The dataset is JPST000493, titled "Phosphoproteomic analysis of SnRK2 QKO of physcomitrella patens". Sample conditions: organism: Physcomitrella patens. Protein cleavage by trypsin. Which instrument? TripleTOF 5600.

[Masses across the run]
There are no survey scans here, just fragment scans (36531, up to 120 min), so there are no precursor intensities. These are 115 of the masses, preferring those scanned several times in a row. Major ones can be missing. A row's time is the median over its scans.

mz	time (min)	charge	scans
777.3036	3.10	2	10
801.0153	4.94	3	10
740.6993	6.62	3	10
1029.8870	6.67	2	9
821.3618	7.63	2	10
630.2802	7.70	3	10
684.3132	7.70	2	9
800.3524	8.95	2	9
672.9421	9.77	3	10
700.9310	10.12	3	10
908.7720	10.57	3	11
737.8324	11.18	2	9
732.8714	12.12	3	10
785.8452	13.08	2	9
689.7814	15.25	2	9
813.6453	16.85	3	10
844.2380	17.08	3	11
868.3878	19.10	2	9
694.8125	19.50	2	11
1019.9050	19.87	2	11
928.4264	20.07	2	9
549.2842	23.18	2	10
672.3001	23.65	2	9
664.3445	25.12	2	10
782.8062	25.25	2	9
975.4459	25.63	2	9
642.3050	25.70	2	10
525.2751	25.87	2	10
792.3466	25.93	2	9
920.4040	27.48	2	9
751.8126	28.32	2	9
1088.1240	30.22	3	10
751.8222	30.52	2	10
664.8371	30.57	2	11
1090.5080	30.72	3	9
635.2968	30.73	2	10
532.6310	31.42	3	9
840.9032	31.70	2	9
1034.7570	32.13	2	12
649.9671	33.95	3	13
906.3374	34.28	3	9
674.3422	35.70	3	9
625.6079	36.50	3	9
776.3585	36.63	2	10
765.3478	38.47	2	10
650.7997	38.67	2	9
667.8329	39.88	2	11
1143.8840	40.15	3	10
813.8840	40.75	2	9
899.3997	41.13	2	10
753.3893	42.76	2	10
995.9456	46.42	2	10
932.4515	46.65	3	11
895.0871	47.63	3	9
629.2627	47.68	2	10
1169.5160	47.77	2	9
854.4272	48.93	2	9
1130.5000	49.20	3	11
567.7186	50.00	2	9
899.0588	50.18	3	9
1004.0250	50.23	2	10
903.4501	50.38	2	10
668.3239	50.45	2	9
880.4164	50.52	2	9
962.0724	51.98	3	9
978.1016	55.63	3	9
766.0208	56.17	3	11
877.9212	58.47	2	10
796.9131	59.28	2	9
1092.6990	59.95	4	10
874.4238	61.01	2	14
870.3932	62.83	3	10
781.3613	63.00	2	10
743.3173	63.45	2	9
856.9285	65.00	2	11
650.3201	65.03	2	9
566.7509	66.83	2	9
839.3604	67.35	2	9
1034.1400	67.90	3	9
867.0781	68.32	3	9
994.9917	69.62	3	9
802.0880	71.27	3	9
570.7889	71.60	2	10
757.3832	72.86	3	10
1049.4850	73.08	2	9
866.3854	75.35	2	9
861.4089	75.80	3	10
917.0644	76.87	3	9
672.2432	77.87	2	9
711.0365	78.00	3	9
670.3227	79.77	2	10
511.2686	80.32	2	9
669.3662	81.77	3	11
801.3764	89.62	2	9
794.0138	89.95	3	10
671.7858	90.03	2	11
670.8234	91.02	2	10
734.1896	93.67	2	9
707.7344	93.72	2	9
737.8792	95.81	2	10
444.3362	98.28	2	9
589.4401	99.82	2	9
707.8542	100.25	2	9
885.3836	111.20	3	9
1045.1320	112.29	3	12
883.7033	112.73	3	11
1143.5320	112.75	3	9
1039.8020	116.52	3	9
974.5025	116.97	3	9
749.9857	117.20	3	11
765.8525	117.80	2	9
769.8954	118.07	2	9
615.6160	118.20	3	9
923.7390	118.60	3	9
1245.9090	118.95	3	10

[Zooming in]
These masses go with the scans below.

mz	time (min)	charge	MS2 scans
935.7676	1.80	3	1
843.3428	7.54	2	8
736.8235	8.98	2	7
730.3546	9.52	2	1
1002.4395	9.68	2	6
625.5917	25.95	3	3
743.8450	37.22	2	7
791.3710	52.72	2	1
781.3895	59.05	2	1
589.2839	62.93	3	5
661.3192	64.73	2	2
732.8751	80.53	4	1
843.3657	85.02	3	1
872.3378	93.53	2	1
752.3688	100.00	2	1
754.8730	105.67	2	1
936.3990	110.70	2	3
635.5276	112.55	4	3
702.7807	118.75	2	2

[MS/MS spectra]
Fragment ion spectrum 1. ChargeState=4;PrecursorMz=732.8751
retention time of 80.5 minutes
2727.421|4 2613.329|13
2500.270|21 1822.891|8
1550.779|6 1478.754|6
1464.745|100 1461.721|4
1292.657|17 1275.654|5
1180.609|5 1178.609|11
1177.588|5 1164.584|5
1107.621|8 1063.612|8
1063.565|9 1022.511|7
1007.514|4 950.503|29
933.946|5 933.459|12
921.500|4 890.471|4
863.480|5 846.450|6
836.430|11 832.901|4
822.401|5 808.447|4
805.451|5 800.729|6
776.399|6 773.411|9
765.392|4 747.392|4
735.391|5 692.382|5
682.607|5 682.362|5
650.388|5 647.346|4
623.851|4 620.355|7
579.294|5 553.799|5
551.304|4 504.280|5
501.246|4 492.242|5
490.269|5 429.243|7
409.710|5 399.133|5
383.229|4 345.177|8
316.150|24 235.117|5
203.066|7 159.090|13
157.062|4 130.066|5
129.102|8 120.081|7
Fragment ions:
- y7, 863.480
- y8 +S, 950.503
- y10 +DI, 1178.609
- y11 +N, 1292.657
- y12 +W, 1478.754
- y13^2 +W, 832.901
- y14^3 +A, 579.294
- y15 +S, 1822.891
- y21, 2500.270
- y22 +I, 2613.329
- y23^4 +L, 682.362
- b2 +SD, 203.066
- b3 +L, 316.150
- b7, 773.411
- b9 +PH, 1007.514
- b10^2 +V, 553.799
- b16^2, 933.459
- b22^3, 836.430
- y1-18, 129.102
- y7-17, 846.450
- y11-17, 1275.654
- y12-17, 1461.721
- precursor^2, 1464.745
- internal PH, 235.117
- Imm-F, 120.081
- Imm-W, 159.090
- y23^4+i, 682.607
Rank 1: SDLITSRPHVSAWWNDISSRPTFQK
Estimated probability: 99%

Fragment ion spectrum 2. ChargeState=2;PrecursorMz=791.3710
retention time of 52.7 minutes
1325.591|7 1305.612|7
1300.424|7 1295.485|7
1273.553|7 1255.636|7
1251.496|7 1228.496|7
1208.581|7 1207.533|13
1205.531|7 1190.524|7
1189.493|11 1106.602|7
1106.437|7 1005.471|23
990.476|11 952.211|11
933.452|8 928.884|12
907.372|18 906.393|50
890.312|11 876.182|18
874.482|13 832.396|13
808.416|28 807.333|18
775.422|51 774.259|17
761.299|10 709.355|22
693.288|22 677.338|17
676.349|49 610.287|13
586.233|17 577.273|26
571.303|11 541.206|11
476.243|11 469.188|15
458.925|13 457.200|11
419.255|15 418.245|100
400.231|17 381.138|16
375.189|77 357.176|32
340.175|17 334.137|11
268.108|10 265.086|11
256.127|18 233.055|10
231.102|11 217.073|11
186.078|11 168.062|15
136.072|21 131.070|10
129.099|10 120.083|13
Fragment ions:
- y4, 375.189
- y5 +T, 476.243
- y6 +T, 577.273
- y7 +V, 676.349
- y8 +V, 775.422
- y9 +V, 874.482
- b7, 807.333
- b8 +V, 906.393
- b9 +V, 1005.471
- y4-18, 357.176
- b6-98, 610.287
- b7-98, 709.355
- b8-98, 808.416
- b11-17, 1190.524
Rank 1: SNS(ph)PELVVVTTPGTT
Estimated probability: 50%
Alternatives: S(ph)NSPELVVVTTPGTT (25%)
The doubt is over which residue is modified.

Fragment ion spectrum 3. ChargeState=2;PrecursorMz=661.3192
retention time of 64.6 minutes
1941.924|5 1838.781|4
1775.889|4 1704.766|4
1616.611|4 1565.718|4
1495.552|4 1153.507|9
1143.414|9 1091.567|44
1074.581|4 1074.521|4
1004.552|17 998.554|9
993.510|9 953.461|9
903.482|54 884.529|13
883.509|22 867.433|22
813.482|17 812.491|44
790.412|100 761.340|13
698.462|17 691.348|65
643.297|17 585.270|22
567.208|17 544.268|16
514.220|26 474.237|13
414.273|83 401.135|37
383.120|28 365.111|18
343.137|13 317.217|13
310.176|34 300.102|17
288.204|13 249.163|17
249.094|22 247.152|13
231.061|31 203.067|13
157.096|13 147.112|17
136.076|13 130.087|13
Fragment ions:
- y1 +K, 147.112
- y2 +Y, 310.176
- y4 +AY, 544.268
- y5 +F, 691.348
- y6 +V, 790.412
- y7 +I, 903.482
- y8 +T, 1004.552
- y9 +S, 1091.567
- b2 +DD, 231.061
- y1-17, 130.087
- b4-18, 401.135
- b5-18, 514.220
- a2, 203.067
- Imm-Y, 136.076
Rank 1: DDSTIVFAYYK
Estimated probability: 99%

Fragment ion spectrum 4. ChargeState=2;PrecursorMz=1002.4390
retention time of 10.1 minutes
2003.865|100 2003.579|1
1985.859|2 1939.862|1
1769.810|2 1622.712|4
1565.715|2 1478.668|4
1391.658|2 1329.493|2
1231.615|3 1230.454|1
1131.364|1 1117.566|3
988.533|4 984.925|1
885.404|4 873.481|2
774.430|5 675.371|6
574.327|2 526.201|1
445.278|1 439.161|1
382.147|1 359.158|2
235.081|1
Fragment ions:
- y4, 445.278
- y5 +E, 574.327
- y6 +T, 675.371
- y7 +V, 774.430
- y9 +DV, 988.533
- y10 +E, 1117.566
- y11 +N, 1231.615
- y12 +C(cam), 1391.658
- y13 +S, 1478.668
- y14 +S, 1565.715
- y15 +G, 1622.712
- y16 +F, 1769.810
- y16^2, 885.404
- b3 +SM(ox)F, 382.147
- b4 +G, 439.161
- b5 +S, 526.201
- b10, 1131.364
- b11 +V, 1230.454
- b12 +V, 1329.493
- precursor, 2003.865
- internal TEQ, 359.158
Rank 1: SM(ox)FGSSC(cam)NEDVVTEQVAK
Estimated probability: 99%

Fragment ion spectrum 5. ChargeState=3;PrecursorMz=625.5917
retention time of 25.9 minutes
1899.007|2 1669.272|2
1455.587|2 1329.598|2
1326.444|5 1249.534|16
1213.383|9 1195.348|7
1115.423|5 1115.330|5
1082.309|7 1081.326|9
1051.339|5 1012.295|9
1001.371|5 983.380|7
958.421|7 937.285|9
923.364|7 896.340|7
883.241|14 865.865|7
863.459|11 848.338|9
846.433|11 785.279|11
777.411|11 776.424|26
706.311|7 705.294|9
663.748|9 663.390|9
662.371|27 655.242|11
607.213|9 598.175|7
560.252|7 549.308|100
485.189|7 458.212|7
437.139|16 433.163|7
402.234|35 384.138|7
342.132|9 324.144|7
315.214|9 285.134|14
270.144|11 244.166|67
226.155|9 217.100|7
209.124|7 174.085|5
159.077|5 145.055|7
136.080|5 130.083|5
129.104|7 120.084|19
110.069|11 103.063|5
Fragment ions:
- y2 +PK, 244.166
- y4 +SA, 402.234
- y5 +F, 549.308
- y7 +NI, 776.424
- y8 +S, 863.459
- y15^2, 865.865
- b9, 1012.295
- b11 +SN, 1213.383
- b12 +I, 1326.444
- b12^2, 663.748
- y2-18, 226.155
- y8-17, 846.433
- b8-98, 785.279
- b10-98, 1001.371
- b10-18, 1081.326
- b11-98, 1115.423
- b11-18, 1195.348
- a3, 174.085
- internal SA, 159.077
- internal FH, 285.134
- Imm-H, 110.069
Rank 1: GSGFHS(ph)DDESNIFSAPK
Estimated probability: 75%
Alternatives: GS(ph)GFHSDDESNIFSAPK (25%)
The doubt is over which residue is modified.

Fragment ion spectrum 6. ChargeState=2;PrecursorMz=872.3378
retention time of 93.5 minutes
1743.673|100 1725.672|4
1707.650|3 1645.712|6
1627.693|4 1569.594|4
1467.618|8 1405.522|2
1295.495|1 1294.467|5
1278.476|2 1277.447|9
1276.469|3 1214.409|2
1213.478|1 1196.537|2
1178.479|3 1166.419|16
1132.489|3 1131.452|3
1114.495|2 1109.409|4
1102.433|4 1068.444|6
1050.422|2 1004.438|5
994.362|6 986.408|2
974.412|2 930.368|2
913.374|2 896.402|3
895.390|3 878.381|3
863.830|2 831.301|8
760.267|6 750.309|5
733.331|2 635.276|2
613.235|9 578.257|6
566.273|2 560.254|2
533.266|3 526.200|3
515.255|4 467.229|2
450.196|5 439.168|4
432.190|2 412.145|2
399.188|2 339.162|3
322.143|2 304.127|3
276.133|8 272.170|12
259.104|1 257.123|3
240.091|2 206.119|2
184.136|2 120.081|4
Fragment ions:
- y2 +PR, 272.170
- y3 +S(ph), 439.168
- y4 +S, 526.200
- y5 +S, 613.235
- y6 +M(ox), 760.267
- y7 +A, 831.301
- y8 +Y, 994.362
- y9 +D, 1109.409
- y10 +G, 1166.419
- y11 +Q, 1294.467
- y13 +FQ, 1569.594
- b3 +SSF, 322.143
- b4 +Q, 450.196
- b5 +Q, 578.257
- b6 +G, 635.276
- b7 +D, 750.309
- b8 +Y, 913.374
- b10 +AM(ox), 1131.452
- y5-98, 515.255
- y7-98, 733.331
- y8-98, 896.402
- y8-64, 930.368
- y10-98, 1068.444
- y11-18, 1276.469
- y11-17, 1277.447
- y12-17, 1405.522
- b3-18, 304.127
- b4-18, 432.190
- b5-18, 560.254
- precursor-17^2, 863.830
- internal QQ, 257.123
- internal FQ, 276.133
- Imm-F, 120.081
Rank 1: SSFQQGDYAM(ox)SSS(ph)PR
Estimated probability: 98%

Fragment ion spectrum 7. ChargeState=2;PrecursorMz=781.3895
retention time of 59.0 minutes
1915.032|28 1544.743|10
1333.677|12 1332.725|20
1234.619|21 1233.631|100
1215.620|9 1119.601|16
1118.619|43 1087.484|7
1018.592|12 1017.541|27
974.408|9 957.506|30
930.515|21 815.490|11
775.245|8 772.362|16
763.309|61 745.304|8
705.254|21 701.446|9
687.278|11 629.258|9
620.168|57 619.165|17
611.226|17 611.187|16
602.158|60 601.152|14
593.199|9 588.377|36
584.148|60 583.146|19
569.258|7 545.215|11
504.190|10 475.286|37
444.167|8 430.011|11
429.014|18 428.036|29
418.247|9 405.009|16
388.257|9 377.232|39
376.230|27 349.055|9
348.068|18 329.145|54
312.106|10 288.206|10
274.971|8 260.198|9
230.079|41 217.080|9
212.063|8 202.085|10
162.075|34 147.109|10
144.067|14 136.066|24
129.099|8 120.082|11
Fragment ions:
- y2 +LK, 260.198
- y3 +Q, 388.257
- y4 +S, 475.286
- y5 +L, 588.377
- y6 +I, 701.446
- y7 +N, 815.490
- y8 +D, 930.515
- y9 +S, 1017.541
- y10 +T, 1118.619
- y11 +D, 1233.631
- y12 +V, 1332.725
- b2 +ND, 230.079
- b3 +V, 329.145
- b4 +D, 444.167
- b5 +T, 545.215
- b9, 974.408
- b10 +L, 1087.484
- y11-18, 1215.620
- b2-18, 212.063
- a2, 202.085
Rank 1: NDVDTSDNILSQLK
Estimated probability: 99%

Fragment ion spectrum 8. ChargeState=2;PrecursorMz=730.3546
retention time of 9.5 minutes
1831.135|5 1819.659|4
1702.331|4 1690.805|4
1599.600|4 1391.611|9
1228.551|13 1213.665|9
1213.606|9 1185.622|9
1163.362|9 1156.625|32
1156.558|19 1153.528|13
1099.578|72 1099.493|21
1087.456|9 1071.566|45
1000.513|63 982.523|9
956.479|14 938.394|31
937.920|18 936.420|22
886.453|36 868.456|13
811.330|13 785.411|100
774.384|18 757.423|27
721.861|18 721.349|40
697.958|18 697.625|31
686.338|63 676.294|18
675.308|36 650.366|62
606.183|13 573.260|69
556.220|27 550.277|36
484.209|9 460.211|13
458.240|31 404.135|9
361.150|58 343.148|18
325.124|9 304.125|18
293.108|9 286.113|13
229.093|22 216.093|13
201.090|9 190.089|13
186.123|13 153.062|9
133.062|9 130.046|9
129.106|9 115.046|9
Fragment ions:
- y2 +GG, 133.062
- y5 +GGG, 304.125
- y6 +G, 361.150
- y7 +V, 460.211
- y9 +TN, 675.308
- y10 +V, 774.384
- b4, 458.240
- b5 +D, 573.260
- b6 +L, 686.338
- b7 +V, 785.411
- b8 +T, 886.453
- b9 +N, 1000.513
- b10 +V, 1099.578
- b12 +GG, 1213.606
- y4-18, 229.093
- y13-18, 1099.493
- b8-18, 868.456
- a7, 757.423
- a12, 1185.622
- precursor-18^2, 721.349
- precursor-17^2, 721.861
Rank 1: RSVDDLVTNVGGGGGG
Estimated probability: 90%

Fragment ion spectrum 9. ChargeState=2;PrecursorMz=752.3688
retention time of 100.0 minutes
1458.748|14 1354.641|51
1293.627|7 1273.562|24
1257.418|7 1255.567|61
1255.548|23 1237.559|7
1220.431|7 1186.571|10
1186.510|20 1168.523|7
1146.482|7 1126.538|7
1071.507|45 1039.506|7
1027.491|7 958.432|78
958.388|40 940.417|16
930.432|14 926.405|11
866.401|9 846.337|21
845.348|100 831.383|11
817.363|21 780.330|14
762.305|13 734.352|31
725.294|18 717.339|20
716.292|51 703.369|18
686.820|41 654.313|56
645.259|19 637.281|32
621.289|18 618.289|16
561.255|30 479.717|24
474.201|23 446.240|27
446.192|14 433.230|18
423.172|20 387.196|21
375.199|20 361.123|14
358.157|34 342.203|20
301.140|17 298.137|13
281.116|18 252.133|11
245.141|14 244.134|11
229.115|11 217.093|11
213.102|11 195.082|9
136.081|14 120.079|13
Fragment ions:
- y4, 433.230
- b3 +GHY, 358.157
- b6 +TEG, 645.259
- b7 +A, 716.292
- b8 +E, 845.348
- b8^2, 423.172
- b9 +L, 958.432
- b9^2, 479.717
- b10 +I, 1071.507
- b12 +DS, 1273.562
- b12^2, 637.281
- b13^2 +V, 686.820
- b9-18, 940.417
- b11-18, 1168.523
- b12-18, 1255.567
- b13-18, 1354.641
- a9, 930.432
- internal LID, 342.203
Rank 1: GHYTEGAELIDSVL
Estimated probability: 99%

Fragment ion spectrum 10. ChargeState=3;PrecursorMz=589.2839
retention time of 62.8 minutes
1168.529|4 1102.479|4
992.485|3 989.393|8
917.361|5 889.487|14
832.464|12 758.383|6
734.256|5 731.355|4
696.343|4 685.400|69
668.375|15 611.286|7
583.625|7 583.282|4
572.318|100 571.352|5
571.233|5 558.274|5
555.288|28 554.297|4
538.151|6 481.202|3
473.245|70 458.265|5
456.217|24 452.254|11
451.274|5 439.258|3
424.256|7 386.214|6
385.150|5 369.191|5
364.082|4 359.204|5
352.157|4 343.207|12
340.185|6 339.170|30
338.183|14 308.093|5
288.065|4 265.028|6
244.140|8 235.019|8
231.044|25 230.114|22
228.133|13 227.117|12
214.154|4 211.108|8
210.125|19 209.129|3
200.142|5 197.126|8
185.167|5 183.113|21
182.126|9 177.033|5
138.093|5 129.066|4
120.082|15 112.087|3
Fragment ions: none made
Rank 1: none found

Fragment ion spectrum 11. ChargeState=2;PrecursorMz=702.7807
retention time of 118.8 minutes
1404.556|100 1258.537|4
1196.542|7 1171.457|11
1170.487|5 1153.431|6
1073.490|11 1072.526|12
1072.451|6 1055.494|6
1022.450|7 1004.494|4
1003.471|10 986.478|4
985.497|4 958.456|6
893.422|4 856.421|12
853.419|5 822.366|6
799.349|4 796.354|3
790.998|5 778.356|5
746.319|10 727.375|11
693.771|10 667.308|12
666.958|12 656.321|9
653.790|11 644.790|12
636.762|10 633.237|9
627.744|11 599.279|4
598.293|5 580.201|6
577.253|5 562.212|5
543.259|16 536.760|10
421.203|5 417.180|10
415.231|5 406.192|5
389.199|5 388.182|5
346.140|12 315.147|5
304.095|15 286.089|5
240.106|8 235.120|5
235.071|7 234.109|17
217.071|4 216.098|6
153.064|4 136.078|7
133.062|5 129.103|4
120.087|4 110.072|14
Fragment ions:
- y1 +N, 133.062
- y2 +T, 234.109
- y4 +TA, 406.192
- y5 +H, 543.259
- y7 +AL, 727.375
- y8 +E, 856.421
- y9 +F, 1003.471
- y10 +S(ph), 1170.487
- b2 +M(ox)S, 235.071
- b10, 1171.457
- b11^2 +T, 636.762
- y2-18, 216.098
- y4-18, 388.182
- y10-98, 1072.526
- y10-98^2, 536.760
- b3-98, 304.095
- b5-98, 580.201
- b10-98, 1073.490
- b10-18, 1153.431
- b11-18^2, 627.744
- precursor-98^2, 653.790
- precursor-18^2, 693.771
- precursor, 1404.556
- Imm-H, 110.072
Rank 1: M(ox)SS(ph)FEALHTATN
Estimated probability: 98%

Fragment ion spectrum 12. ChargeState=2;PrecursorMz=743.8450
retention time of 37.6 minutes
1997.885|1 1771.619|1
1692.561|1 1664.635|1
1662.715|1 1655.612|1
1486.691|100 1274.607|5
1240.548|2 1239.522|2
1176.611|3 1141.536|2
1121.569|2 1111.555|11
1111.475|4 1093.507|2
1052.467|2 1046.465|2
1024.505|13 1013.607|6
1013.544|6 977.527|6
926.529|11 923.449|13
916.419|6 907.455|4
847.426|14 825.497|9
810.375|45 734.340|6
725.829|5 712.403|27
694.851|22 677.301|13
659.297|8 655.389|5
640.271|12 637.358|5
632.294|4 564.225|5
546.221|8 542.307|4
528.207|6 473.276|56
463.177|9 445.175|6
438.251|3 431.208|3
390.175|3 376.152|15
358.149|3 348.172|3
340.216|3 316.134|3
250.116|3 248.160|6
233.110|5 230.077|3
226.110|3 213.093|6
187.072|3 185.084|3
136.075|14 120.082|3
Fragment ions:
- y2 +TK, 248.160
- y5 +PGA, 473.276
- y6 +S(ph), 640.271
- y8 +GL, 810.375
- y9 +L, 923.449
- y10 +T, 1024.505
- y11 +S, 1111.555
- y12 +Y, 1274.607
- b3 +DPY, 376.152
- b4 +S, 463.177
- b5 +T, 564.225
- b6 +L, 677.301
- b7 +G, 734.340
- b8 +L, 847.426
- b10 +S(ph)P, 1111.475
- b12 +GA, 1239.522
- y7-98, 655.389
- y8-98, 712.403
- y9-98, 825.497
- y10-98, 926.529
- y11-98, 1013.544
- y11-18, 1093.507
- y12-98, 1176.611
- b4-18, 445.175
- b5-18, 546.221
- b6-18, 659.297
- b12-98, 1141.536
- precursor-98^2, 694.851
- precursor, 1486.691
- Imm-Y, 136.075
Rank 1: DPYSTLGLS(ph)PGATK
Estimated probability: 99%

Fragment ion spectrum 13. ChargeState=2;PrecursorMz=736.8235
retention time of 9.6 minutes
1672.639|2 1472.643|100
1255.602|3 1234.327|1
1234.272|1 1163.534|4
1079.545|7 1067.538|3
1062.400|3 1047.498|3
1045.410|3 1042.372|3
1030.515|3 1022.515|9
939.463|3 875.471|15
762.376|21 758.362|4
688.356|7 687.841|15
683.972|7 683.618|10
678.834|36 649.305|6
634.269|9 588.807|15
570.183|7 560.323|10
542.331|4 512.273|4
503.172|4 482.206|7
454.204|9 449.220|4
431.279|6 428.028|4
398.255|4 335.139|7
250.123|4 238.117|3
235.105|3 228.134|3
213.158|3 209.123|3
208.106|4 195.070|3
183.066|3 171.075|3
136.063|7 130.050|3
Fragment ions:
- y3 +QRK, 431.279
- y4 +E, 560.323
- y6 +SD, 762.376
- y7 +L, 875.471
- y8 +F, 1022.515
- y9 +G, 1079.545
- y10^2 +P, 588.807
- b1 +(ac)-S, 130.050
- b9, 1042.372
- precursor-98^2, 687.841
- precursor, 1472.643
Rank 1: (ac)-SS(ph)PGFLSDEQRK
Estimated probability: 75%
Alternatives: (ac)-S(ph)SPGFLSDEQRK (25%)
The doubt is over which residue is modified.

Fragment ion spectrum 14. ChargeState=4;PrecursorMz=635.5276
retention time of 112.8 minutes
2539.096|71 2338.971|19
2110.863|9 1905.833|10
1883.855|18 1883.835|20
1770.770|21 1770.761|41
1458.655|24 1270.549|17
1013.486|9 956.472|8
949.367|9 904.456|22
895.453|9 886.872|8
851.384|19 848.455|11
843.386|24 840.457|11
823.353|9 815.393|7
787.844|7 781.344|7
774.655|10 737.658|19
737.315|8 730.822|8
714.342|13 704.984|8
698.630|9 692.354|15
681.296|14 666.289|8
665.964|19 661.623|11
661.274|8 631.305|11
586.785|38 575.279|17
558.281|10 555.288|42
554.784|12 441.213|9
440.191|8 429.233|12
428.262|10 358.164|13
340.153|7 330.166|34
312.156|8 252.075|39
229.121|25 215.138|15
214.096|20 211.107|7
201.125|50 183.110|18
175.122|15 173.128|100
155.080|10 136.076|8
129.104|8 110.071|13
Fragment ions:
- y1 +R, 175.122
- y5, 555.288
- y6 +H, 692.354
- y7 +R, 848.455
- y10^2 +EGD, 575.279
- y13 +GHD, 1458.655
- y18^3, 661.274
- y19 +E, 2110.863
- y20^3 +V, 737.315
- y21 +E, 2338.971
- b2 +SL, 201.125
- b3 +E, 330.166
- b4 +V, 429.233
- b5 +E, 558.281
- y4-17, 441.213
- y17-98, 1770.761
- y18-98, 1883.835
- b2-18, 183.110
- b3-18, 312.156
- a2, 173.128
- precursor, 2539.096
- internal EV-18, 211.107
- internal EV, 229.121
- internal EVE-18, 340.153
- internal EVE, 358.164
- Imm-H, 110.071
Rank 1: SLEVEIGS(ph)ADGHDEGDRHPGPER
Estimated probability: 99%

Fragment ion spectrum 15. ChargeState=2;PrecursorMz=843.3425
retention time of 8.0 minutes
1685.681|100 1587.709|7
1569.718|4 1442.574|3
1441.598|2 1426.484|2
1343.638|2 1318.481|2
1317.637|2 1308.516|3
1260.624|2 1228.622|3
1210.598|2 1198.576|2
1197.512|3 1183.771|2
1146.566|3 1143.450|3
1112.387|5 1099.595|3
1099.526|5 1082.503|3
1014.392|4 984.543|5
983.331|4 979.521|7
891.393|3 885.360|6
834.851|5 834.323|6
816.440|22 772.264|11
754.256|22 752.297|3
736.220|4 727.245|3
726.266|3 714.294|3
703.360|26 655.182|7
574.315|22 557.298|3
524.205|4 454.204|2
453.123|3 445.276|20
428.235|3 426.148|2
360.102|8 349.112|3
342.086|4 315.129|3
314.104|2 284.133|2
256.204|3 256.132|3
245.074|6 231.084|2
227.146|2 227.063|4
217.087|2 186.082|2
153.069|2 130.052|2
Fragment ions:
- y4, 445.276
- y5 +E, 574.315
- y6 +E, 703.360
- y7 +I, 816.440
- y9 +S(ph)V, 1082.503
- y12 +DED, 1441.598
- b2 +ED, 245.074
- b3 +D, 360.102
- b8, 983.331
- b9 +E, 1112.387
- b12 +EGQ, 1426.484
- y5-17, 557.298
- y9-98, 984.543
- y11-98, 1228.622
- y12-98, 1343.638
- b2-18, 227.063
- b7-98, 772.264
- b8-98, 885.360
- b9-98, 1014.392
- b10-98, 1143.450
- precursor-18^2, 834.323
- precursor, 1685.681
- internal EGQ, 315.129
Rank 1: EDDEDS(ph)VIEEGQIK
Estimated probability: 99%

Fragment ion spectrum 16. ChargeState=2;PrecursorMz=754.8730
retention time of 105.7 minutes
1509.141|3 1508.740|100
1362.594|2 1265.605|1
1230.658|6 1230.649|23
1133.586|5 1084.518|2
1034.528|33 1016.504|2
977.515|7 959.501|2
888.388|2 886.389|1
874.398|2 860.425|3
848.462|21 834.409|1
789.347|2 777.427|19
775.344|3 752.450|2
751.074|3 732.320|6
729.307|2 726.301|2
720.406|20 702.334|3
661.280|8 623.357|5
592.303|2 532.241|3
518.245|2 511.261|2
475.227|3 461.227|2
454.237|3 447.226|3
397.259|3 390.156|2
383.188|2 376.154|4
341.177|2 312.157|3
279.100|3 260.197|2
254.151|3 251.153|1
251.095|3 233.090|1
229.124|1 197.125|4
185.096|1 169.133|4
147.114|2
Fragment ions:
- y1 +K, 147.114
- y2 +I, 260.197
- y3 +H, 397.259
- y5 +PE, 623.357
- y6 +P, 720.406
- y7 +G, 777.427
- y8 +A, 848.462
- y9 +E, 977.515
- y10 +G, 1034.528
- y11 +V, 1133.586
- y12 +P, 1230.649
- b2 +YD, 279.100
- b3 +P, 376.154
- b4 +V, 475.227
- b5 +G, 532.241
- b6 +E, 661.280
- b7 +A, 732.320
- b8 +G, 789.347
- b9 +P, 886.389
- y9-18, 959.501
- y10-18, 1016.504
- a4, 447.226
- precursor, 1508.740
- internal HI, 251.153
- internal PVG, 254.151
- internal DPV, 312.157
Rank 1: YDPVGEAGPPEHIK
Estimated probability: 99%

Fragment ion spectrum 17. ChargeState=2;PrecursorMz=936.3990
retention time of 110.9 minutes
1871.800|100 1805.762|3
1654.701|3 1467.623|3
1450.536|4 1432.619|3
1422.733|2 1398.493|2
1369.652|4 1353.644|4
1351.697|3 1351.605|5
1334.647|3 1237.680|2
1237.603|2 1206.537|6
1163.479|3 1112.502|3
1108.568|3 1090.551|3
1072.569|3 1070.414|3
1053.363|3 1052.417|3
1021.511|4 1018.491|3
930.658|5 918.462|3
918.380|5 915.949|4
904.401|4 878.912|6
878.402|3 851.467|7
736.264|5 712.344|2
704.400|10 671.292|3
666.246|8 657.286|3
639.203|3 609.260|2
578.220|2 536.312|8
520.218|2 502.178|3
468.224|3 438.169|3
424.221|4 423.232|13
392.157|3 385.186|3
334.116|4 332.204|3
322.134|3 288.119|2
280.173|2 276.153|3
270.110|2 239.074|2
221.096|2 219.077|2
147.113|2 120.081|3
Fragment ions:
- y1 +K, 147.113
- y2 +E, 276.153
- y3 +F, 423.232
- y4 +I, 536.312
- y6 +PA, 704.400
- y7 +F, 851.467
- y10 +STS(ph), 1206.537
- b2 +AM(ox), 219.077
- b6, 666.246
- y10-98, 1108.568
- y12-98, 1369.652
- b3-64, 270.110
- b7-17, 736.264
- b10-98, 1070.414
- b13-98, 1351.605
- precursor-64^2, 904.401
- precursor, 1871.800
- Imm-F, 120.081
Rank 1: AM(ox)DANFSTS(ph)FPAIFEK
Estimated probability: 45%
Alternatives: AM(ox)DANFS(ph)TSFPAIFEK (30%); AM(ox)DANFST(ph)SFPAIFEK (20%)
The doubt is over which residue is modified.

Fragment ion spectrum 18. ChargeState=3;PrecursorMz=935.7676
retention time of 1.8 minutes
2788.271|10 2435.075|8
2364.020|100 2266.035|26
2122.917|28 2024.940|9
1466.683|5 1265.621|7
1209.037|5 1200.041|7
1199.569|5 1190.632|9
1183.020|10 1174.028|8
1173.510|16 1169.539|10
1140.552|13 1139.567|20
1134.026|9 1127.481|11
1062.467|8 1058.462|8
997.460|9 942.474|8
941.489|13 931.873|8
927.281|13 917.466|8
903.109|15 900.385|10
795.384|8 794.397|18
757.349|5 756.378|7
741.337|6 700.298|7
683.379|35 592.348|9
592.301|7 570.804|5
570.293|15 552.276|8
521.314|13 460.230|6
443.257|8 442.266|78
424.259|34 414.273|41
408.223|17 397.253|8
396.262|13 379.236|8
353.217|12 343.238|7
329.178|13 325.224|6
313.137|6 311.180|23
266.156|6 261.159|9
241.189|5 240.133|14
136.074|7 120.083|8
Fragment ions:
- y2 +NK, 261.159
- y3 +F, 408.223
- y4 +L, 521.314
- y5 +A, 592.348
- y7 +SD, 794.397
- y8 +F, 941.489
- y10 +PT, 1139.567
- y10^2, 570.293
- y21, 2122.917
- y24 +PGS, 2364.020
- y25 +A, 2435.075
- b5, 442.266
- b8 +PGS, 683.379
- y12-98, 1265.621
- y21-98, 2024.940
- y24-98, 2266.035
- y24-18^2, 1173.510
- y25-18^2, 1209.037
- b3-18, 240.133
- b4-18, 353.217
- b5-18, 424.259
- b15-18, 1190.632
- a5, 414.273
- precursor-98^3, 903.109
- Imm-F, 120.083
Rank 1: GLSLAPGSPLGGGGSSM(ox)GS(ph)PTFSDALFNK
Estimated probability: 75%
Alternatives: GLSLAPGSPLGGGGS(ph)SM(ox)GSPTFSDALFNK (5%); GLSLAPGSPLGGGGSS(ph)M(ox)GSPTFSDALFNK (5%)
The doubt is over which residue is modified.

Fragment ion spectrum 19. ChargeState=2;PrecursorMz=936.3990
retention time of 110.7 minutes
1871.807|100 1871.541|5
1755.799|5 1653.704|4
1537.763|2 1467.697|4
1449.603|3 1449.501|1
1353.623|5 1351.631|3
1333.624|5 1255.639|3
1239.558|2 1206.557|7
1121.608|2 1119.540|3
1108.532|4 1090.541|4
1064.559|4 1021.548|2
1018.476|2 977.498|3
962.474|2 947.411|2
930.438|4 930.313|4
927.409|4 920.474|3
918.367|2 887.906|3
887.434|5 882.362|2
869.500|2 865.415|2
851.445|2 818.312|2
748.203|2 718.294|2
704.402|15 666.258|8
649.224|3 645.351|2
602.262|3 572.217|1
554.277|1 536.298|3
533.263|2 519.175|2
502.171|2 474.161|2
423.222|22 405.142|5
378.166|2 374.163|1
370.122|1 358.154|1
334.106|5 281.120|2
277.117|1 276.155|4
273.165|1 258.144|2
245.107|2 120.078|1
Fragment ions:
- y2 +EK, 276.155
- y3 +F, 423.222
- y4 +I, 536.298
- y6 +PA, 704.402
- y8 +S(ph)F, 1018.476
- y10 +ST, 1206.557
- y11 +F, 1353.623
- y14 +DAN, 1653.704
- b3 +AM(ox)D, 334.106
- b4 +A, 405.142
- b6 +NF, 666.258
- b13, 1449.603
- y2-18, 258.144
- y8-98, 920.474
- y9-98, 1021.548
- y11-98, 1255.639
- b6-64, 602.262
- b6-17, 649.224
- precursor-18^2, 927.409
Rank 1: AM(ox)DANFSTS(ph)FPAIFEK
Estimated probability: 95%

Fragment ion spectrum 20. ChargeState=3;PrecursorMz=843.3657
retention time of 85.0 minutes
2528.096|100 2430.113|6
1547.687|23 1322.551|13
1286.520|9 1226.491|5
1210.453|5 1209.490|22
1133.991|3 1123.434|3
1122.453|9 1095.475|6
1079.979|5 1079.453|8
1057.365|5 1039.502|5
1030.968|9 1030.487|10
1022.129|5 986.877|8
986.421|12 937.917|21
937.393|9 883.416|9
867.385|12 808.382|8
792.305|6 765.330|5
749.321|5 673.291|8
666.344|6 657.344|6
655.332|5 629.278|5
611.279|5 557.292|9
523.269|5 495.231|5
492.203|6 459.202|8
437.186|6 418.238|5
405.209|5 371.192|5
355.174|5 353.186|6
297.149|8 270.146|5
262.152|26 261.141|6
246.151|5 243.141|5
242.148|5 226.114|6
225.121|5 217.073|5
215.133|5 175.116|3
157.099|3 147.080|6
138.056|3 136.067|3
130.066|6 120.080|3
Fragment ions:
- y1 +R, 175.116
- y2 +S, 262.152
- y4 +DD, 492.203
- y10, 1122.453
- y11 +S, 1209.490
- y12 +L, 1322.551
- y15 +PGA, 1547.687
- y16^2 +W, 867.385
- y20^2, 1079.453
- b3 +GAL, 242.148
- b4 +E, 371.192
- b6 +SV, 557.292
- y15-18^2, 765.330
- y18-98^2, 937.393
- b4-18, 353.186
- b9-98, 883.416
Rank 1: GALESVAS(ph)WPGALSSAGDYHDDSR
Estimated probability: 80%
Alternatives: GALES(ph)VASWPGALSSAGDYHDDSR (5%)
The doubt is over which residue is modified.

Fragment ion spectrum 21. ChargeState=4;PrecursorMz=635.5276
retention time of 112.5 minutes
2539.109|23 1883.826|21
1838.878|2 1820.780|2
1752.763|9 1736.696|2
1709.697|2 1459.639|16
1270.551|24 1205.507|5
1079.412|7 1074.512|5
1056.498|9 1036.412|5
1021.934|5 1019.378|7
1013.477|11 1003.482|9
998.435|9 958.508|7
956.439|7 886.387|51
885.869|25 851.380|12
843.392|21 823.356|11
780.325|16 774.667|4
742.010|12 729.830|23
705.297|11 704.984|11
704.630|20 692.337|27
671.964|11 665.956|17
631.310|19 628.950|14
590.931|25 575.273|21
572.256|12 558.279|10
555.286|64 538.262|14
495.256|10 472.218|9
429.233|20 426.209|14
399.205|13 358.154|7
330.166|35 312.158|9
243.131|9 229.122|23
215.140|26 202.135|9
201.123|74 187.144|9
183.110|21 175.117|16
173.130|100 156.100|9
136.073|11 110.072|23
Same precursor as scan 14 and at about the same time. Recurring here: scan 14's b2, b3, b4, b5, y1, y5 and y10^2.
Fragment ions:
- y1 +R, 175.117
- y5, 555.286
- y6 +H, 692.337
- y10^2, 575.273
- y13^2 +GHD, 729.830
- y21^3, 780.325
- b2 +SL, 201.123
- b3 +E, 330.166
- b4 +V, 429.233
- b5 +E, 558.279
- y5-17, 538.262
- y9-17, 1003.482
- y17-98^2, 885.869
- y18-98, 1883.826
- b2-18, 183.110
- b3-18, 312.158
- a2, 173.130
- internal LE-28, 215.140
- internal LE, 243.131
- Imm-H, 110.072
Rank 1: SLEVEIGS(ph)ADGHDEGDRHPGPER
Estimated probability: 90%

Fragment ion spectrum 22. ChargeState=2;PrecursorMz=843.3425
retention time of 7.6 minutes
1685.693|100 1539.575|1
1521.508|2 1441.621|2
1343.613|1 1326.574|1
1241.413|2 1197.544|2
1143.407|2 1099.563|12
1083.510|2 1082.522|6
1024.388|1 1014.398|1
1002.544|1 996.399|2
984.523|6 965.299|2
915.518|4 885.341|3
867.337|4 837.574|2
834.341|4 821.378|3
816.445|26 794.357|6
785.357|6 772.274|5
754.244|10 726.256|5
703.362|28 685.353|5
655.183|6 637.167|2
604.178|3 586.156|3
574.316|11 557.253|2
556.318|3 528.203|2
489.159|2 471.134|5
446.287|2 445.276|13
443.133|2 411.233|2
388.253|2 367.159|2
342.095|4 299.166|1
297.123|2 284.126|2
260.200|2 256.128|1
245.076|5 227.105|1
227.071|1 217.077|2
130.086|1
Same precursor as scan 15 and at about the same time. The peaks in common include scan 15's b2, y4, y5, y6, y7, y9 and y12.
Fragment ions:
- y2 +IK, 260.200
- y3 +Q, 388.253
- y4 +G, 445.276
- y5 +E, 574.316
- y6 +E, 703.362
- y7 +I, 816.445
- y8 +V, 915.518
- y9 +S(ph), 1082.522
- y10 +D, 1197.544
- y11 +E, 1326.574
- y12 +D, 1441.621
- b2 +ED, 245.076
- b5 +DED, 604.178
- b10, 1241.413
- b13 +GQI, 1539.575
- y1-17, 130.086
- y5-18, 556.318
- y6-18, 685.353
- y9-98, 984.523
- y10-98, 1099.563
- y12-98, 1343.613
- b2-18, 227.071
- b3-18, 342.095
- b4-18, 471.134
- b5-18, 586.156
- b7-98, 772.274
- b8-98, 885.341
- b8-18, 965.299
- b9-98, 1014.398
- precursor-98^2, 794.357
- precursor-18^2, 834.341
Rank 1: EDDEDS(ph)VIEEGQIK
Estimated probability: 99%

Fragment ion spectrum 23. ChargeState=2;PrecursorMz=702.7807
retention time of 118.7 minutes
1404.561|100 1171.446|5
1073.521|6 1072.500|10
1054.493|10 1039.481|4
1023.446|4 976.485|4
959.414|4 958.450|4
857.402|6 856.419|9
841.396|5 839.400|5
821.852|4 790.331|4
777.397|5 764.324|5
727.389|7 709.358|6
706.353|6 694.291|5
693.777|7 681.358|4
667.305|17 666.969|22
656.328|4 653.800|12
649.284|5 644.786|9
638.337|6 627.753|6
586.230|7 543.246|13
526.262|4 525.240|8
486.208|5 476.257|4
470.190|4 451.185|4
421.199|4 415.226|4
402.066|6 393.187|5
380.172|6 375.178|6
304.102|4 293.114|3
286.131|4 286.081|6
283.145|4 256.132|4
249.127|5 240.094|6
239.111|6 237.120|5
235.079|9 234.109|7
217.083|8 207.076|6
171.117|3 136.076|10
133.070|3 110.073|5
The same precursor as scan 11 and at about the same time. The peaks in common include scan 11's b10, y2, y5 and y8.
Fragment ions:
- y2 +TN, 234.109
- y5 +HTA, 543.246
- y6 +L, 656.328
- y8 +EA, 856.419
- b2 +M(ox)S, 235.079
- b3 +S(ph), 402.066
- b10, 1171.446
- b10^2, 586.230
- y2-17, 217.083
- y5-18, 525.240
- y6-18, 638.337
- y7-18, 709.358
- y8-17, 839.400
- y10-98, 1072.500
- b7-98, 764.324
- b11-18^2, 627.753
- precursor-98^2, 653.800
- precursor-18^2, 693.777
- Imm-H, 110.073
Rank 1: M(ox)SS(ph)FEALHTATN
Estimated probability: 85%
Alternatives: M(ox)S(ph)SFEALHTATN (10%)
The doubt is over which residue is modified.

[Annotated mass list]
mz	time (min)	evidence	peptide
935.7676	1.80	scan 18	GLSLAPGSPLGGGGSSM(ox)GS(ph)PTFSDALFNK (site uncertain)
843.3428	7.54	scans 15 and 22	EDDEDS(ph)VIEEGQIK
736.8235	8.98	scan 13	(ac)-SS(ph)PGFLSDEQRK (site uncertain)
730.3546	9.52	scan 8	RSVDDLVTNVGGGGGG
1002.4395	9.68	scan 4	SM(ox)FGSSC(cam)NEDVVTEQVAK
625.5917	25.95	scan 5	GSGFHS(ph)DDESNIFSAPK (site uncertain)
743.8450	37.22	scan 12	DPYSTLGLS(ph)PGATK
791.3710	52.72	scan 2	SNS(ph)PELVVVTTPGTT (uncertain)
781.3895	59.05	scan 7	NDVDTSDNILSQLK
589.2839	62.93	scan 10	unknown
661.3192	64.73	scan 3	DDSTIVFAYYK
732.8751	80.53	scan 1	SDLITSRPHVSAWWNDISSRPTFQK
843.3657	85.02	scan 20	GALESVAS(ph)WPGALSSAGDYHDDSR (site uncertain)
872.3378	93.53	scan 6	SSFQQGDYAM(ox)SSS(ph)PR
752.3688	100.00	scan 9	GHYTEGAELIDSVL
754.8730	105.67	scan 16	YDPVGEAGPPEHIK
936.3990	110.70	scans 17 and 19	AM(ox)DANFSTS(ph)FPAIFEK
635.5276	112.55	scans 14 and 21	SLEVEIGS(ph)ADGHDEGDRHPGPER
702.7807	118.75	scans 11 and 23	M(ox)SS(ph)FEALHTATN